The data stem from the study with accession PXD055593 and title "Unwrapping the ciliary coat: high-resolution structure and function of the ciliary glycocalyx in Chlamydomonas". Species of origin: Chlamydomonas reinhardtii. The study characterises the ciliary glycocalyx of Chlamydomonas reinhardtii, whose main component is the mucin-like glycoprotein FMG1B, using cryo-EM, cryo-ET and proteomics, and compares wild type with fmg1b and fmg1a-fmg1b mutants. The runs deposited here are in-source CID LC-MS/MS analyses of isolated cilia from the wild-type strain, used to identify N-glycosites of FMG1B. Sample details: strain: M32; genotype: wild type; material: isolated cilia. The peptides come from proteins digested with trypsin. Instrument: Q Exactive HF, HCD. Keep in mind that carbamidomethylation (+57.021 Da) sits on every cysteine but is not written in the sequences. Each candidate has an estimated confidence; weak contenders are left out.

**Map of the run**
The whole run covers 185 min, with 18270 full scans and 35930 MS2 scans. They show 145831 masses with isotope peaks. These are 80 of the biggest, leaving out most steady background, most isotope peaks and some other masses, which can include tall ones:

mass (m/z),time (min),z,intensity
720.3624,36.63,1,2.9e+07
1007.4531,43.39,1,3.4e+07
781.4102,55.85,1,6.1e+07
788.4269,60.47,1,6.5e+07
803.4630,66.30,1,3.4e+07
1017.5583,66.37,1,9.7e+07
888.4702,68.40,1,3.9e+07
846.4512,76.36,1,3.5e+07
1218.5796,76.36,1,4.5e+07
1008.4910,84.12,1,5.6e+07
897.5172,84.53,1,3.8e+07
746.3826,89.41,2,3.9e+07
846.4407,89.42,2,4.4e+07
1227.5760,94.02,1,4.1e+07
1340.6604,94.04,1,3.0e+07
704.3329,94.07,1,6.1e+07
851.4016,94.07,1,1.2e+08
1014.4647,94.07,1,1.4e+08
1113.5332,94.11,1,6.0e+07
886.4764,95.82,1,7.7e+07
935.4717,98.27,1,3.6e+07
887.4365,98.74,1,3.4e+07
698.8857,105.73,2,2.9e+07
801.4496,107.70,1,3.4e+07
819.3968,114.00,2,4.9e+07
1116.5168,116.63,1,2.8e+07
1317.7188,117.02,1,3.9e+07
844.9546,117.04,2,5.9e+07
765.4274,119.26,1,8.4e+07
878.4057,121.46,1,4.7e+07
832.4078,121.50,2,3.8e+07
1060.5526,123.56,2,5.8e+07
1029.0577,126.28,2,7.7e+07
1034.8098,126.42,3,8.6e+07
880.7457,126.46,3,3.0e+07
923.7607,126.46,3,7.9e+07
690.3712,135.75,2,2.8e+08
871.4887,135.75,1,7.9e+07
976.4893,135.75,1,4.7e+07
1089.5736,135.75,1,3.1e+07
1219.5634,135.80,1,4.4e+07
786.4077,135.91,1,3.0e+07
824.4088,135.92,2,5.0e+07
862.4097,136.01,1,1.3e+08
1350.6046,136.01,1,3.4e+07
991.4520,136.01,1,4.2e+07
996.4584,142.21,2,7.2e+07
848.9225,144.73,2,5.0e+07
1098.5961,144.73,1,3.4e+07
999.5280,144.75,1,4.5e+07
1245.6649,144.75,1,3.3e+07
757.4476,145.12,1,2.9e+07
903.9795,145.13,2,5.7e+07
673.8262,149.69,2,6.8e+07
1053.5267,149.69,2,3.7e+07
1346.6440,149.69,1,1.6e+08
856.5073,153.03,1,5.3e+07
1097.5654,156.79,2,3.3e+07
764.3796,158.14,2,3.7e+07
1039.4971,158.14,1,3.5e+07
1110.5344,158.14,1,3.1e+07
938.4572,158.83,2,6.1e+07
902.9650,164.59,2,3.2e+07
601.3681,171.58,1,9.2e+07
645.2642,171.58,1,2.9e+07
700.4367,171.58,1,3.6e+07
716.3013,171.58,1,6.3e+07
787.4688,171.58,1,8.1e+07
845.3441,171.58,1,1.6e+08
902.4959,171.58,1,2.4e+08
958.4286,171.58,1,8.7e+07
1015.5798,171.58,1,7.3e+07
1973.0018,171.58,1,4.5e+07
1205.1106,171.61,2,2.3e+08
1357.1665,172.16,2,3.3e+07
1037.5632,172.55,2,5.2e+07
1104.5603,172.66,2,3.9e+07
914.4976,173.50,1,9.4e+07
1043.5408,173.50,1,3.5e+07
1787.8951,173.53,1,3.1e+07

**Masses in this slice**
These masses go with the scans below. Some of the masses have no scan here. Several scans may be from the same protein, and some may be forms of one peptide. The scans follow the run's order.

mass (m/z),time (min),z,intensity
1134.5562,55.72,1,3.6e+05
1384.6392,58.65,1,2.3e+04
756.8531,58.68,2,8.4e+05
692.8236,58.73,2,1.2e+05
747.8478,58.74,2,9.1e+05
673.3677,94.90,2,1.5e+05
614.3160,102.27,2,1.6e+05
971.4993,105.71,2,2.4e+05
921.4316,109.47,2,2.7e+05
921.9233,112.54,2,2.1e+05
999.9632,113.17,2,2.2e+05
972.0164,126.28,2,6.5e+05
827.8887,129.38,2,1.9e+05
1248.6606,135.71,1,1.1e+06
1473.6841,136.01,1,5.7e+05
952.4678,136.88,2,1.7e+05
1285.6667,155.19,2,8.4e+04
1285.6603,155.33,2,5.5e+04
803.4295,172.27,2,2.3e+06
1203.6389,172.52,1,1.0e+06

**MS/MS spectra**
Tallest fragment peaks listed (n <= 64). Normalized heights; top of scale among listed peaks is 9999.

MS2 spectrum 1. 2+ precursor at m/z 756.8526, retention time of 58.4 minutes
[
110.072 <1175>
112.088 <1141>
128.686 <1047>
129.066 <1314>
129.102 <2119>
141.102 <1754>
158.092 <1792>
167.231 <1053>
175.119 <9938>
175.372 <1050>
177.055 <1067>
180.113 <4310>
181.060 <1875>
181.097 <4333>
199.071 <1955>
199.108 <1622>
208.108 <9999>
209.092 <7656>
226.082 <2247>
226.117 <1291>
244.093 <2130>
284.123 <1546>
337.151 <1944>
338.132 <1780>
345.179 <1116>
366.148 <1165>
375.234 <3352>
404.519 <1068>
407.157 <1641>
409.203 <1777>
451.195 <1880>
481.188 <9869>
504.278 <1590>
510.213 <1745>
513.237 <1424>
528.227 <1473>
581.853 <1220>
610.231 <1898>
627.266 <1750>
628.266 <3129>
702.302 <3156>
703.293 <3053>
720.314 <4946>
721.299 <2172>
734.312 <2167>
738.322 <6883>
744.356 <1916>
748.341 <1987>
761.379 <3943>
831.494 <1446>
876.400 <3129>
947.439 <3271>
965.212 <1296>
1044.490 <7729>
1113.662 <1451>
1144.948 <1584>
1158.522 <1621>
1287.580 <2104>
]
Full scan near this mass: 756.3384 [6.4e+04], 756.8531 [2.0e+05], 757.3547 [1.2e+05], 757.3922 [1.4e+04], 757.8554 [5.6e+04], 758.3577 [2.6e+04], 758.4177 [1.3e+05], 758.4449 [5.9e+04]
Assignments: 112.088 -> imm R-NH3 | 158.092 -> y1-NH3 | 175.119 -> y1 | 208.108 -> b2-H2O | 209.092 -> b2-NH3 | 226.082 -> int. EN-H2O | 226.117 -> b2 | 244.093 -> int. EN | 284.123 -> int. PAD | 337.151 -> b3-H2O | 338.132 -> b3-NH3 | 375.234 -> y3 | 451.195 -> b4-H2O | 504.278 -> y4 | 734.312 -> b7-H2O | 744.356 -> y6-NH3 | 748.341 -> precursor-NH3^2+ | 761.379 -> y6 | 876.400 -> y7 | 947.439 -> y8 | 1044.490 -> y9 | 1158.522 -> y10 | 1287.580 -> y11
ID: QPENPADQEESLR
P(correct): 0.99
Alternatives: n/a

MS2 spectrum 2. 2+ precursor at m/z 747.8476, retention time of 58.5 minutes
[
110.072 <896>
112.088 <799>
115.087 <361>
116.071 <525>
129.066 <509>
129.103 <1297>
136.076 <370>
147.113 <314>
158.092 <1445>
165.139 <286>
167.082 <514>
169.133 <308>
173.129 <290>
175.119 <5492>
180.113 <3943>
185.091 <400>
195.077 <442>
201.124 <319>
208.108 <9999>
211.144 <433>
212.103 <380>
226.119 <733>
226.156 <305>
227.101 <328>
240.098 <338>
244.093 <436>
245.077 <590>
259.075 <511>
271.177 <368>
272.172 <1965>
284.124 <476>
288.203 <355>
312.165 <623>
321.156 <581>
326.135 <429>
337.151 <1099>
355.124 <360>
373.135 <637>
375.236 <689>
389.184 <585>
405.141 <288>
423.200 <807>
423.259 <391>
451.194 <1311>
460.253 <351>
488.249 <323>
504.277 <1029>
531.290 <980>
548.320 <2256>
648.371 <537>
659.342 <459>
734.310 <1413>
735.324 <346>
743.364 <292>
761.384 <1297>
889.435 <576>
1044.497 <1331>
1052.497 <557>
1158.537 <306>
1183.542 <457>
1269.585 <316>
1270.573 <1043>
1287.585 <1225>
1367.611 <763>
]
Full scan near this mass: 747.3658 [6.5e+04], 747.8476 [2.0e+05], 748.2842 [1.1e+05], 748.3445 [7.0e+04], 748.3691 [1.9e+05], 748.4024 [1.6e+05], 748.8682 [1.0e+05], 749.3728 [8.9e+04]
Against scan 1, the neutral mass is about 18.01 Da lighter. The peaks in common include scan 1's b2, y1, y3, y4, y6, y9 and y10. Shifted by that mass: scan 1's y11 to 1269.585.
Assignments: 112.088 -> imm R-NH3 | 158.092 -> y1-NH3 | 173.129 -> int. SL-CO | 175.119 -> y1 | 201.124 -> int. SL | 208.108 -> b2-H2O | 212.103 -> int. NP | 226.119 -> b2 | 244.093 -> int. DQ | 271.177 -> y2-NH3 | 284.124 -> int. PAD | 288.203 -> y2 | 337.151 -> b3 | 355.124 -> int. DQE-H2O | 373.135 -> int. DQE | 375.236 -> y3 | 423.200 -> a4 | 451.194 -> b4 | 504.277 -> y4 | 734.310 -> b7 | 743.364 -> y6-H2O | 761.384 -> y6 | 1044.497 -> y9 | 1158.537 -> y10 | 1269.585 -> y11
ID: QPE[Dehydrated]NPADQEESLR
P(correct): 0.60
Alternatives: n/a

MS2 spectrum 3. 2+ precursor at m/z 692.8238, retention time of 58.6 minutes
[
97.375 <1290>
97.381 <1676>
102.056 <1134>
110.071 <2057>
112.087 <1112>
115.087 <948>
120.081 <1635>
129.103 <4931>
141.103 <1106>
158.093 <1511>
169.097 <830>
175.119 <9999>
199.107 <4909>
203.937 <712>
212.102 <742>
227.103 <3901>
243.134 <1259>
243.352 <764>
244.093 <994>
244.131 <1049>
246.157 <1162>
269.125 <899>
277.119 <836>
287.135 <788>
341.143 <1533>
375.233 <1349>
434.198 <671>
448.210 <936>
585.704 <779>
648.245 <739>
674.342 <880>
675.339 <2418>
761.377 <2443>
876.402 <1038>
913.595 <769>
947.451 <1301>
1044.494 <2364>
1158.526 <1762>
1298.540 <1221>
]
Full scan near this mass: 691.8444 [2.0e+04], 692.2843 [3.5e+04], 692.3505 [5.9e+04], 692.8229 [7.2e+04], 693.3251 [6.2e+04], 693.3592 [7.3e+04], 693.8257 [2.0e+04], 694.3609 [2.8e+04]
Against scan 1, the neutral mass is about 128.06 Da lighter. Shared peaks include that scan's y1, y3, y6, y7, y8, y9 and y10.
Assignments: 102.056 -> imm E | 112.087 -> imm R-NH3 | 141.103 -> int. PA-CO | 158.093 -> y1-NH3 | 169.097 -> int. PA | 175.119 -> y1 | 199.107 -> a2 | 212.102 -> int. NP | 227.103 -> b2 | 244.093 -> int. EN | 341.143 -> b3 | 375.233 -> y3 | 761.377 -> y6 | 876.402 -> y7 | 947.451 -> y8 | 1044.494 -> y9 | 1158.526 -> y10
ID: PENPADQEESLR
P(correct): 0.99
Alternatives: n/a

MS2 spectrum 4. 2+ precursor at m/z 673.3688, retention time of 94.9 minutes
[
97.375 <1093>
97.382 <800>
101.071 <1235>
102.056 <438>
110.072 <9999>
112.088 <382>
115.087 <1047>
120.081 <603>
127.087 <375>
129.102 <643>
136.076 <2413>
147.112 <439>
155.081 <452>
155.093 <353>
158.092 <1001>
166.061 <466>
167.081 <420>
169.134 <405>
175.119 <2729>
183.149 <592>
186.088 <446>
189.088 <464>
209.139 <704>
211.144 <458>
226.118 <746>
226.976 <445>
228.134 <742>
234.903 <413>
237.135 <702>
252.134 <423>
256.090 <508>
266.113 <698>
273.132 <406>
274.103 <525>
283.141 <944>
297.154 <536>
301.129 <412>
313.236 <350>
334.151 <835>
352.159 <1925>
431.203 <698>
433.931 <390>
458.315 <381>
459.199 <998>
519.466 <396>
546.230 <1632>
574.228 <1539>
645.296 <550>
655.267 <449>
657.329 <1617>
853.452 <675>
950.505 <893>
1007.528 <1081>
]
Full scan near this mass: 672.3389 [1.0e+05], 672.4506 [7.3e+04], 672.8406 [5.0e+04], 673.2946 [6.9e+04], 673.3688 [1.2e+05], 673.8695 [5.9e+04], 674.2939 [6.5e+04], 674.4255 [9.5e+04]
Assignments: 101.071 -> imm Q | 112.088 -> imm R-NH3 | 158.092 -> y1-NH3 | 175.119 -> y1 | 183.149 -> a2 | 211.144 -> b2 | 657.329 -> y6 | 853.452 -> y8 | 950.505 -> y9 | 1007.528 -> y10
ID: LPQGPPVPAQADR
P(correct): 0.99
Alternatives: n/a

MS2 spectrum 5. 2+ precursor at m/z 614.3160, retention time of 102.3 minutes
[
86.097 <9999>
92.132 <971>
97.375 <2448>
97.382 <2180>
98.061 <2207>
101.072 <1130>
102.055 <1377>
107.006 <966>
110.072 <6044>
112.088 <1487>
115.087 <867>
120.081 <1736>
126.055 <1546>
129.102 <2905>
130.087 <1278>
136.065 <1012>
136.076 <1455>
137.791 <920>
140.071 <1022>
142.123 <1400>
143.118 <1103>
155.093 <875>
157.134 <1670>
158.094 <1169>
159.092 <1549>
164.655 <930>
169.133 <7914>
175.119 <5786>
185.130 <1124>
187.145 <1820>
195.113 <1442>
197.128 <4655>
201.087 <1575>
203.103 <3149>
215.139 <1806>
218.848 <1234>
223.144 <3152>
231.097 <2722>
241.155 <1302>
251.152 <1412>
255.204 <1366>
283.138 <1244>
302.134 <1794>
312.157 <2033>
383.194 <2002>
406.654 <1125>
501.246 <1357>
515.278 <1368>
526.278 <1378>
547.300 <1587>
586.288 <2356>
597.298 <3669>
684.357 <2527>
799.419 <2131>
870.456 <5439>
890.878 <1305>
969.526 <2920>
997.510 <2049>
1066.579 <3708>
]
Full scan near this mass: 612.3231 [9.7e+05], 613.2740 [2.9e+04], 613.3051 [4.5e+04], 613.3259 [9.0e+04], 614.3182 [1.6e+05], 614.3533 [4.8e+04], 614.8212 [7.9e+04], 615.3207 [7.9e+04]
Assignments: 86.097 -> imm L/I | 101.072 -> imm Q | 102.055 -> imm E | 110.072 -> imm H | 112.088 -> imm R-NH3 | 158.094 -> y1-NH3 | 175.119 -> y1 | 203.103 -> a2 | 231.097 -> b2 | 302.134 -> b3 | 547.300 -> y4 | 684.357 -> y5 | 997.510 -> y8
ID: TEAELHQMIR
P(correct): 0.98
Alternatives: n/a

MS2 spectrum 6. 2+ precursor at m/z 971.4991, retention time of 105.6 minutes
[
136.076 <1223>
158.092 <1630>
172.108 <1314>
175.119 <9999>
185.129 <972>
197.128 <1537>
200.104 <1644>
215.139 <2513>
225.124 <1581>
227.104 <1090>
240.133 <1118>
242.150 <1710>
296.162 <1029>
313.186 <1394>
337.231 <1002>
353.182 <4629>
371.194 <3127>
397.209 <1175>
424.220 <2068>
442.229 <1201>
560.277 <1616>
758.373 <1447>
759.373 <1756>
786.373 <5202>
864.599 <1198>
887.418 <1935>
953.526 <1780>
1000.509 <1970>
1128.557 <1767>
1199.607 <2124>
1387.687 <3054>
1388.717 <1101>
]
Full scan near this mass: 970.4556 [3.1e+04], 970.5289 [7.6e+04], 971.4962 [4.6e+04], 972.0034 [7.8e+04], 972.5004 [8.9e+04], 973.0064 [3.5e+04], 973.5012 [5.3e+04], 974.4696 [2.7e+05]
Assignments: 158.092 -> y1-NH3 | 172.108 -> int. QA-CO | 175.119 -> y1 | 185.129 -> int. AL | 200.104 -> int. QA | 215.139 -> a2 | 225.124 -> b2-H2O | 227.104 -> int. PE | 242.150 -> int. LQ | 313.186 -> int. LQA | 353.182 -> b3-H2O | 371.194 -> b3 | 424.220 -> b4-H2O | 442.229 -> b4 | 560.277 -> y5 | 786.373 -> y7 | 887.418 -> y8 | 1000.509 -> y9 | 1128.557 -> y10 | 1199.607 -> y11 | 1387.687 -> y13
ID: ELQALSTAQLTPEQAADR
P(correct): 0.99
Alternatives: n/a

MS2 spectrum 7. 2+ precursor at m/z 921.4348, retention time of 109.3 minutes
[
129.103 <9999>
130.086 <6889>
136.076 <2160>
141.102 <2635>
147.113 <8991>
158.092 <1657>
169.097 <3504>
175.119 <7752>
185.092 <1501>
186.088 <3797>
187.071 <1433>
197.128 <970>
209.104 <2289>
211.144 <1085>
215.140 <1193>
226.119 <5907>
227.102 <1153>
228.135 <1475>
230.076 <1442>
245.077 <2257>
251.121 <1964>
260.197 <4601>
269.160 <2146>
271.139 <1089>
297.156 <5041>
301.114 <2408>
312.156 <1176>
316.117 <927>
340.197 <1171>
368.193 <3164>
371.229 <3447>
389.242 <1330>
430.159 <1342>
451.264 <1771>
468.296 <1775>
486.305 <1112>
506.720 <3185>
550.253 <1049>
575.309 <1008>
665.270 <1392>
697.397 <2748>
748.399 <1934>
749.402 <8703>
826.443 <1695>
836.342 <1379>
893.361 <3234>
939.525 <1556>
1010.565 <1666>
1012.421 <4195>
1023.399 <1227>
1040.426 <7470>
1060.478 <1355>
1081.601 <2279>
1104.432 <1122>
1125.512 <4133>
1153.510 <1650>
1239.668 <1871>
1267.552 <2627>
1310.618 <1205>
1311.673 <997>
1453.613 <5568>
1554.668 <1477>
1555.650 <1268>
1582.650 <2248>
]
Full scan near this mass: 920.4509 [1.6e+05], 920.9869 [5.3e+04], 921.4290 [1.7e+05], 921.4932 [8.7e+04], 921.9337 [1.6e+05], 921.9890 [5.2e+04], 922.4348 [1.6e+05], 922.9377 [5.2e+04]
Assignments: 129.103 -> y1-H2O | 130.086 -> y1-NH3 | 147.113 -> y1 | 251.121 -> a2 | 260.197 -> y2 | 301.114 -> int. NAD | 316.117 -> int. ADE | 371.229 -> y3-H2O | 389.242 -> y3 | 430.159 -> int. NADE | 550.253 -> b4 | 575.309 -> y5 | 665.270 -> b5 | 836.342 -> b7 | 893.361 -> b8 | 1023.399 -> b9-NH3 | 1040.426 -> b9 | 1125.512 -> a10 | 1153.510 -> b10 | 1267.552 -> b11 | 1453.613 -> b13 | 1554.668 -> a14 | 1582.650 -> b14
ID: MFDRDGNGFINADELK
P(correct): 0.99
Alternatives: n/a

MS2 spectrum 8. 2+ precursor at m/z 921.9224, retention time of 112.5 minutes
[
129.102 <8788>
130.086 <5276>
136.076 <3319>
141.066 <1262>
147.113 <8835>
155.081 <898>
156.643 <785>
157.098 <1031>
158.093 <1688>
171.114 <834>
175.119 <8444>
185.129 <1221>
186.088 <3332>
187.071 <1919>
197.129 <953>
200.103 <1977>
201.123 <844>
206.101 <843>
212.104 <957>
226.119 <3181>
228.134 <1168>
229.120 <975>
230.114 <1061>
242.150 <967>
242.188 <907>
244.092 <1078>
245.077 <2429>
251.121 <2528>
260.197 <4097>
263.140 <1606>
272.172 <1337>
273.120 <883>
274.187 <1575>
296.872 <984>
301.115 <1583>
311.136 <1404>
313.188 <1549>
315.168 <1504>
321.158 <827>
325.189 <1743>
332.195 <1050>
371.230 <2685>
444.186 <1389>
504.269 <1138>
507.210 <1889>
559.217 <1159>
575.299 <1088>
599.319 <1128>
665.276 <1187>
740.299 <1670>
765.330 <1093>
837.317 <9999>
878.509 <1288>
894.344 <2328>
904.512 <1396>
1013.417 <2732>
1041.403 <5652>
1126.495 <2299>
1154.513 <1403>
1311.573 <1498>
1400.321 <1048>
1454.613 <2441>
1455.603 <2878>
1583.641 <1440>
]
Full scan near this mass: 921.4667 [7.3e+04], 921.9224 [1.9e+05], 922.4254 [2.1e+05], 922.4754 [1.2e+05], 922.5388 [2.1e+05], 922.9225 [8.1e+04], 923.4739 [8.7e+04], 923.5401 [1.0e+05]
Relative to scan 7, this peptide measures about 0.98 Da heavier. The peaks in common include that scan's b5, y1, y2 and y5. Shifted by that mass: scan 7's b7 to 837.317, b8 to 894.344, b9 to 1041.403, b13 to 1454.613, b14 to 1583.641.
Assignments: 129.102 -> y1-H2O | 130.086 -> y1-NH3 | 147.113 -> y1 | 242.188 -> y2-H2O | 251.121 -> a2 | 260.197 -> y2 | 301.115 -> int. NAD | 371.230 -> y3-H2O | 444.186 -> int. DRDG | 504.269 -> y4 | 575.299 -> y5 | 665.276 -> b5 | 837.317 -> b7 | 894.344 -> b8 | 1013.417 -> a9 | 1041.403 -> b9 | 1126.495 -> a10 | 1154.513 -> b10 | 1454.613 -> b13 | 1583.641 -> b14
ID: MFDRDGN[Deamidated]GFINADELK
P(correct): 0.98
Alternatives: n/a

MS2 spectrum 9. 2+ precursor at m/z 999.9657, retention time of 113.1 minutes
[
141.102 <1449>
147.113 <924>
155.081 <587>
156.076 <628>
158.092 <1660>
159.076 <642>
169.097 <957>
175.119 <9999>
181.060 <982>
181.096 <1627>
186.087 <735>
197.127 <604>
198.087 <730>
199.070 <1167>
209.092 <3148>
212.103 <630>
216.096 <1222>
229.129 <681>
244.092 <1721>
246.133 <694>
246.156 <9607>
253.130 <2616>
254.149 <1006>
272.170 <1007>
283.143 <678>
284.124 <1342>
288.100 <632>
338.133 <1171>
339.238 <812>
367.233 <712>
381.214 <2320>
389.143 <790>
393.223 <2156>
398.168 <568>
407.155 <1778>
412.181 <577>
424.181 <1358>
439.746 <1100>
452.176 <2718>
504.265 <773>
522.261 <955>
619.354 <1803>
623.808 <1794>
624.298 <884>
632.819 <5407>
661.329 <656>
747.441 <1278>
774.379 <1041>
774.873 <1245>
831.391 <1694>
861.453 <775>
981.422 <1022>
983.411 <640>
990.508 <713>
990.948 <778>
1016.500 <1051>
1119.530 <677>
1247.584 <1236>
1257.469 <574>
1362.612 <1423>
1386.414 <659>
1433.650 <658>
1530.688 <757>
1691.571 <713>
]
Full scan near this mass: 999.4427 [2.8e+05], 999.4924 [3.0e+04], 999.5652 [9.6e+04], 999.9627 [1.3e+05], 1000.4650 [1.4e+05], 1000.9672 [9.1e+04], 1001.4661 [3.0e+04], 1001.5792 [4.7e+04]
Assignments: 141.102 -> int. PA-CO | 158.092 -> y1-NH3 | 169.097 -> int. PA | 175.119 -> y1 | 181.096 -> a2 | 209.092 -> b2 | 212.103 -> int. NP | 216.096 -> int. EN-CO | 244.092 -> int. EN | 284.124 -> int. PAD | 338.133 -> b3 | 393.223 -> y3 | 398.168 -> int. NPAD | 412.181 -> int. ENPA | 424.181 -> a4 | 452.176 -> b4 | 504.265 -> y8^2+ | 522.261 -> y4 | 623.808 -> y10-H2O^2+ | 624.298 -> y10-NH3^2+ | 632.819 -> y10^2+ | 661.329 -> y5-NH3 | 774.379 -> y13^2+ | 831.391 -> y14^2+ | 861.453 -> y7-NH3 | 990.508 -> y8-NH3 | 990.948 -> precursor-H2O^2+ | 1119.530 -> y9-NH3 | 1247.584 -> y10-NH3 | 1362.612 -> y11-NH3 | 1433.650 -> y12-NH3 | 1530.688 -> y13-NH3
ID: [Gln->pyro-Glu]-QPENPADQEESLREAFR
P(correct): 0.95
Alternatives: n/a

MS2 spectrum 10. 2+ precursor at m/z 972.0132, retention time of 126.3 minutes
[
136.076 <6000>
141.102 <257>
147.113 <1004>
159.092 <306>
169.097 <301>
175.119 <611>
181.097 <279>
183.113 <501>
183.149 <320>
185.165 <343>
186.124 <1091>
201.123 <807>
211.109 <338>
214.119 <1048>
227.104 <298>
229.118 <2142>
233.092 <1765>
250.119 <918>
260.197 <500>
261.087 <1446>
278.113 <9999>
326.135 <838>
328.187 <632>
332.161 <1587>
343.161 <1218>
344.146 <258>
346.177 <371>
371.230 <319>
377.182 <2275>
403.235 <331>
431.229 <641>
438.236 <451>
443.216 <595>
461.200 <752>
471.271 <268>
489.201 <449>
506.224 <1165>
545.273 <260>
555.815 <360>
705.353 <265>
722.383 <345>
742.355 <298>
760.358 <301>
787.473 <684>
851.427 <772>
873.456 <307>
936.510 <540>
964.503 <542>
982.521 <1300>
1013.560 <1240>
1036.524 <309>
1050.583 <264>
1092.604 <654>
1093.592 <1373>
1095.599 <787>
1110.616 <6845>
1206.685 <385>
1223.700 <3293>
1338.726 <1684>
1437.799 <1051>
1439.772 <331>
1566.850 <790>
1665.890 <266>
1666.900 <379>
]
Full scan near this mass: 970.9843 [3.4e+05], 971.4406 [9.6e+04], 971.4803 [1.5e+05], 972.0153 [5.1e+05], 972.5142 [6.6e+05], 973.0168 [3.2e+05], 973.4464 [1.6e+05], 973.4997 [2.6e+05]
Assignments: 136.076 -> imm Y | 147.113 -> y1 | 186.124 -> int. NV-CO | 201.123 -> int. VE-CO | 211.109 -> int. VE-H2O | 214.119 -> int. NV | 227.104 -> int. PE | 229.118 -> int. VE | 250.119 -> a2 | 260.197 -> y2 | 261.087 -> b2-NH3 | 278.113 -> b2 | 326.135 -> int. EVD-H2O | 328.187 -> int. VEV | 343.161 -> int. NVE | 344.146 -> int. EVD | 371.230 -> y3-H2O | 377.182 -> b3 | 443.216 -> int. VEVD | 489.201 -> b4-NH3 | 506.224 -> b4 | 555.815 -> y9^2+ | 722.383 -> int. PPERLE | 787.473 -> y6 | 1013.560 -> y8 | 1092.604 -> y9-H2O | 1093.592 -> y9-NH3 | 1110.616 -> y9 | 1206.685 -> y10-NH3 | 1223.700 -> y10 | 1338.726 -> y11 | 1437.799 -> y12 | 1566.850 -> y13 | 1665.890 -> y14 | 1666.900 -> y14 iso1
ID: YNVEVDLPPERLEELK
P(correct): 0.99
Alternatives: n/a

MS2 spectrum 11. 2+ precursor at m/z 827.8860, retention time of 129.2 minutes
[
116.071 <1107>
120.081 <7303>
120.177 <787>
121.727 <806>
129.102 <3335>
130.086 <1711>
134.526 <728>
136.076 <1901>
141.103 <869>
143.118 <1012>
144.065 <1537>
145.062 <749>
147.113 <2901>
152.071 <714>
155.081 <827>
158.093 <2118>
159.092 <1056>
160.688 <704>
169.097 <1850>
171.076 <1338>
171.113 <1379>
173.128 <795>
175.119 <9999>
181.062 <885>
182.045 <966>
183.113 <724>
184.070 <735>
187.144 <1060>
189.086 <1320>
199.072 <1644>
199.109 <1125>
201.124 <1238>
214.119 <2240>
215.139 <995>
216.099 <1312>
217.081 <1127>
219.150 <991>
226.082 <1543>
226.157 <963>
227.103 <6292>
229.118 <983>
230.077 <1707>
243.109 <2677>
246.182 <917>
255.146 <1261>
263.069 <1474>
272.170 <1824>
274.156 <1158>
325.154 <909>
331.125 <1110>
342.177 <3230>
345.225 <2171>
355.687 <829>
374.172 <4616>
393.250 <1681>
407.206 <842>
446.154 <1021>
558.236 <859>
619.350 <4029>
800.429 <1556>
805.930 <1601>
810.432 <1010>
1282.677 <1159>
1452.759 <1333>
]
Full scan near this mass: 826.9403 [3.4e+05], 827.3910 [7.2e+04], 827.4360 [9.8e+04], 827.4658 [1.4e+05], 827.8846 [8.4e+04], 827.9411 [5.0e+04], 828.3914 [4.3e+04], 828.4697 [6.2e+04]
Assignments: 120.081 -> imm F | 129.102 -> y1-H2O | 130.086 -> y1-NH3 | 147.113 -> y1 | 189.086 -> a2 | 199.072 -> b2-H2O | 216.099 -> int. SGA | 217.081 -> b2 | 246.182 -> y2 | 331.125 -> b3 | 374.172 -> int. EFP | 393.250 -> y3 | 446.154 -> b4 | 619.350 -> y5
ID: DTNDSGAVEFPEFVK
P(correct): 0.99
Alternatives: n/a

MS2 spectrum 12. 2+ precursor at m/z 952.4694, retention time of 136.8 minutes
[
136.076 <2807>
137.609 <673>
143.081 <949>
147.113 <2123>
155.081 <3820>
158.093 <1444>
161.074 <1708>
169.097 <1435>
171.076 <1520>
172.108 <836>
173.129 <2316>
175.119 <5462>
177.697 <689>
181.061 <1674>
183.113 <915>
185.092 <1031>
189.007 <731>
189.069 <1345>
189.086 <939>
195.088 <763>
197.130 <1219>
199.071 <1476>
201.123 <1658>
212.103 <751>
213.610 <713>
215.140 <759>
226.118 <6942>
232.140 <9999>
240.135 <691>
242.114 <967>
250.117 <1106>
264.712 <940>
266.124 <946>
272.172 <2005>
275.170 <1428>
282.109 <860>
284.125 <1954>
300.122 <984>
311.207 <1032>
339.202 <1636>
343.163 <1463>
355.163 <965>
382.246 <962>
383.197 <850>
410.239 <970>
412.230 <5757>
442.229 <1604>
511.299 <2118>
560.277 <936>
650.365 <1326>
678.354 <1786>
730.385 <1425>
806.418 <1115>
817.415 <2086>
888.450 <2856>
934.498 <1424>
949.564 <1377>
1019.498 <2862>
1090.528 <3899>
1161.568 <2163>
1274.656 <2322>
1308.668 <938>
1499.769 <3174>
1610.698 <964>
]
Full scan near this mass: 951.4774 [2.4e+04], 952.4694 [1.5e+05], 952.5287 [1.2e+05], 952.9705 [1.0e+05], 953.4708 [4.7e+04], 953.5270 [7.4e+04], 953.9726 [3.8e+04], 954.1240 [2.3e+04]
Assignments: 158.093 -> y1-NH3 | 175.119 -> y1 | 189.086 -> a2 | 199.071 -> b2-H2O | 226.118 -> int. PGA | 232.140 -> y2 | 242.114 -> int. SPG | 300.122 -> b3-H2O | 339.202 -> int. PGAL | 343.163 -> int. TSPG | 410.239 -> int. PGALA | 560.277 -> y6 | 730.385 -> y8 | 817.415 -> y9 | 888.450 -> y10 | 1019.498 -> y11 | 1090.528 -> y12 | 1161.568 -> y13 | 1274.656 -> y14 | 1499.769 -> y17
ID: ESTSPGALAAMASGLGGVDGR
P(correct): 0.99
Alternatives: n/a

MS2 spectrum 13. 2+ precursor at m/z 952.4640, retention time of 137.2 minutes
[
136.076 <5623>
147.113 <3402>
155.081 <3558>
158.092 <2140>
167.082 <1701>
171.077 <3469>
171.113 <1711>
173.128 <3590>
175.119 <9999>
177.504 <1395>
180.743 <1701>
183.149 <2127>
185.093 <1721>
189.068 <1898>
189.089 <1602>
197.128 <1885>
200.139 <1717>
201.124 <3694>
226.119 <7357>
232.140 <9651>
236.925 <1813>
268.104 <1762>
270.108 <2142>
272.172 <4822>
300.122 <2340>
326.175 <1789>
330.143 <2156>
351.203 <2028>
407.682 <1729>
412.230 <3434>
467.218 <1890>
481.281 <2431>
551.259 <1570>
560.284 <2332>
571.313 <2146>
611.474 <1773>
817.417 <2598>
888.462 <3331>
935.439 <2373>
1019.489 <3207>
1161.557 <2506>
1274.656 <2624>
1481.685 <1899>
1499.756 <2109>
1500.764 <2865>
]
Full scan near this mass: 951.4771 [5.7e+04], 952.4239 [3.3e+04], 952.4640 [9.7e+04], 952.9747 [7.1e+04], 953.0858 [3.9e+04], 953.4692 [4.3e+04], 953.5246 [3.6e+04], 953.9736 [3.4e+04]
The same precursor as scan 12 and at about the same time. Shared peaks include that scan's y2, y6, y9, y10, y11, y13, y14 and y17.
Assignments: 158.092 -> y1-NH3 | 175.119 -> y1 | 189.089 -> a2 | 226.119 -> int. PGA | 232.140 -> y2 | 300.122 -> b3-H2O | 330.143 -> y3-NH3 | 481.281 -> int. PGALAA | 560.284 -> y6 | 817.417 -> y9 | 888.462 -> y10 | 1019.489 -> y11 | 1161.557 -> y13 | 1274.656 -> y14 | 1499.756 -> y17 | 1500.764 -> y17 iso1
ID: ESTSPGALAAMASGLGGVDGR
P(correct): 0.90
Alternatives: n/a

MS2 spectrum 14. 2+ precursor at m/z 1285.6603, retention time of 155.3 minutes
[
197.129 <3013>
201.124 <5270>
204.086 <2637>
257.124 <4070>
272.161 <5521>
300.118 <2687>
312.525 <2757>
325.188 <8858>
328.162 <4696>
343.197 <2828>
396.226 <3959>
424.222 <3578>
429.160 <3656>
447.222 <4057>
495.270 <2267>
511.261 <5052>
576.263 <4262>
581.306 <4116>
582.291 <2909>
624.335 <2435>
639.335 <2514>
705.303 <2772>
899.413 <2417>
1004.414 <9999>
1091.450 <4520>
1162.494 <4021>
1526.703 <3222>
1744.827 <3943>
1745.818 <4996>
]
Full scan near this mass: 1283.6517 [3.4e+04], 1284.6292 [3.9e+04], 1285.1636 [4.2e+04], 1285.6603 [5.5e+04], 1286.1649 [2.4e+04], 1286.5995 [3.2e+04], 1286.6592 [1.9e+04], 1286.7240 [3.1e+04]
Assignments: 197.129 -> int. PV | 201.124 -> b2 | 257.124 -> int. AAN | 272.161 -> b3 | 300.118 -> int. PSD | 325.188 -> b4-H2O | 328.162 -> int. AAAN | 343.197 -> b4 | 396.226 -> b5-H2O | 429.160 -> int. PSDE | 447.222 -> y5 | 576.263 -> y6 | 581.306 -> b7-H2O | 582.291 -> b7-NH3 | 705.303 -> y7 | 1004.414 -> y10 | 1091.450 -> y11 | 1162.494 -> y12 | 1744.827 -> y18 | 1745.818 -> y18 iso1
ID: SLAAANALLPVSVSLASPSDEEGADGK picked at isotope +1
P(correct): 0.90
Alternatives: n/a

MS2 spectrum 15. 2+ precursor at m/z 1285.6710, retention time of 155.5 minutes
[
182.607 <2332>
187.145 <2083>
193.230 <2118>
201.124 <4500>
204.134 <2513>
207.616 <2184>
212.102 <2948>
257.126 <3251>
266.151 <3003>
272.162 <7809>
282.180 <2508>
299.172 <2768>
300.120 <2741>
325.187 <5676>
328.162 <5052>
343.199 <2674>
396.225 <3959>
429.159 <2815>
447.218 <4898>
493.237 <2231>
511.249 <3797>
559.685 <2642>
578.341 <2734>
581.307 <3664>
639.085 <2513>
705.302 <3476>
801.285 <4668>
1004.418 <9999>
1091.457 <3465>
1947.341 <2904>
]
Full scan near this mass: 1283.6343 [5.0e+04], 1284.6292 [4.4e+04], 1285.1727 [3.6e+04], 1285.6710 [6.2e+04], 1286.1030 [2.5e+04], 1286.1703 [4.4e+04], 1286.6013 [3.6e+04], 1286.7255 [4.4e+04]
Assignments: 201.124 -> b2 | 204.134 -> y2 | 257.126 -> int. AAN | 272.162 -> b3 | 299.172 -> int. NAL | 300.120 -> int. PSD | 325.187 -> b4-H2O | 328.162 -> int. AAAN | 343.199 -> b4 | 396.225 -> b5-H2O | 447.218 -> y5 | 511.249 -> b6-NH3 | 581.307 -> b7-H2O | 705.302 -> y7 | 1004.418 -> y10 | 1091.457 -> y11
ID: SLAAANALLPVSVSLASPSDEEGADGK picked at isotope +1
P(correct): 0.90
Alternatives: n/a

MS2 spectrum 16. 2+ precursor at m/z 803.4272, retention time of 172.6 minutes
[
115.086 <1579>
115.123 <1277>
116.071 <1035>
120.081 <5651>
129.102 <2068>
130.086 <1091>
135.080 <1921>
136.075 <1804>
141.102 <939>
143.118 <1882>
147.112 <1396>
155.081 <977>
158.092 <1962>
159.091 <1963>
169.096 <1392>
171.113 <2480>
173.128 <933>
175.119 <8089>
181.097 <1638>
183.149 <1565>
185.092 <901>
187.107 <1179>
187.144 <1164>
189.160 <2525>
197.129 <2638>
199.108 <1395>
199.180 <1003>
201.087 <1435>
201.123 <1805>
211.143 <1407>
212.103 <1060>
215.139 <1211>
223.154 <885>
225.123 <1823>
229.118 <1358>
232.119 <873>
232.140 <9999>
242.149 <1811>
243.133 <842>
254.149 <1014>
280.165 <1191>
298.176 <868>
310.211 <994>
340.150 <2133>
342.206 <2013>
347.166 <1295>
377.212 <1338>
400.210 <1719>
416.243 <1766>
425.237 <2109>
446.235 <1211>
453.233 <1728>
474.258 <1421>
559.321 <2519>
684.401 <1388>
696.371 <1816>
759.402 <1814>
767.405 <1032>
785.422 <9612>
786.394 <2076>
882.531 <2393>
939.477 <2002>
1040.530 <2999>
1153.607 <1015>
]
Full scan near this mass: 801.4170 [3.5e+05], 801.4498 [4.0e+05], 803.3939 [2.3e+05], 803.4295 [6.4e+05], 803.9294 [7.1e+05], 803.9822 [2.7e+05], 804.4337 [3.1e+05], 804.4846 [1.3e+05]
Assignments: 158.092 -> y1-NH3 | 159.091 -> imm W | 175.119 -> y1 | 197.129 -> a2 | 225.123 -> b2 | 232.140 -> y2 | 340.150 -> b3 | 347.166 -> y3 | 425.237 -> a4 | 446.235 -> y4 | 453.233 -> b4 | 559.321 -> y5 | 696.371 -> y6 | 939.477 -> y8 | 1040.530 -> y9 | 1153.607 -> y10
ID: [Gln->pyro-Glu]-QLDLLTGWHLVDGR
P(correct): 0.99
Alternatives: n/a

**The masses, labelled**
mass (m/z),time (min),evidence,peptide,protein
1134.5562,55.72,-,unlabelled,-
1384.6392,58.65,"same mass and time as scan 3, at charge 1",PENPADQEESLR,EF-hand domain-containing protein (A0A2K3DXK0)
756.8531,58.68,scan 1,QPENPADQEESLR,EF-hand domain-containing protein (A0A2K3DXK0)
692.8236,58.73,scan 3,PENPADQEESLR,EF-hand domain-containing protein (A0A2K3DXK0)
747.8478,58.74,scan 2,QPE[Dehydrated]NPADQEESLR (uncertain),"EF-hand domain-containing protein (A0A2K3DXK0), if the peptide is right"
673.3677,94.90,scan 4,LPQGPPVPAQADR,Uncharacterized protein (A0A2K3CZ11)
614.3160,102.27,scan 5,TEAELHQMIR,EF-hand domain-containing protein (A0A2K3DXK0)
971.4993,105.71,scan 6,ELQALSTAQLTPEQAADR,Uncharacterized protein (A0A2K3CZ11)
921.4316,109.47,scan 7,MFDRDGNGFINADELK,EF-hand domain-containing protein (A0A2K3DXK0)
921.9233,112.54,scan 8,MFDRDGN[Deamidated]GFINADELK,EF-hand domain-containing protein (A0A2K3DXK0)
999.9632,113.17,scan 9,[Gln->pyro-Glu]-QPENPADQEESLREAFR,EF-hand domain-containing protein (A0A2K3DXK0)
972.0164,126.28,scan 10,YNVEVDLPPERLEELK,EF-hand domain-containing protein (A0A2K3DXK0)
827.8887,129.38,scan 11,DTNDSGAVEFPEFVK,EF-hand domain-containing protein (A0A2K3DXK0)
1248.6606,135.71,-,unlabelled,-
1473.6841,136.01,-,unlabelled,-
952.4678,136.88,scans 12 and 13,ESTSPGALAAMASGLGGVDGR,Uncharacterized protein (A0A2K3CZ11)
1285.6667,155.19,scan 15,SLAAANALLPVSVSLASPSDEEGADGK picked at isotope +1,Uncharacterized protein (A0A2K3CZ11)
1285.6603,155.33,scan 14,SLAAANALLPVSVSLASPSDEEGADGK picked at isotope +1,Uncharacterized protein (A0A2K3CZ11)
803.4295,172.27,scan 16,[Gln->pyro-Glu]-QLDLLTGWHLVDGR,Uncharacterized protein (A0A2K3CZ11)
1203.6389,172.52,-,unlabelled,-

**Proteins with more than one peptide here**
- Scans 1, 3, 5, 7, 8, 9, 10 and 11: 7 peptides of EF-hand domain-containing protein (CHLRE_03g178350v5, A0A2K3DXK0). These scans cover residues 6-21, 52-61, 64-78 and 83-115 of its 157 residues. Scan 2 may belong here too.
- Scans 4, 6, 12, 13, 14, 15 and 16: 5 peptides of Uncharacterized protein (CHLRE_13g562250v5, A0A2K3CZ11). These scans cover residues 251-277, 835-855, 897-928 and 1366-1378 of its 1471 residues.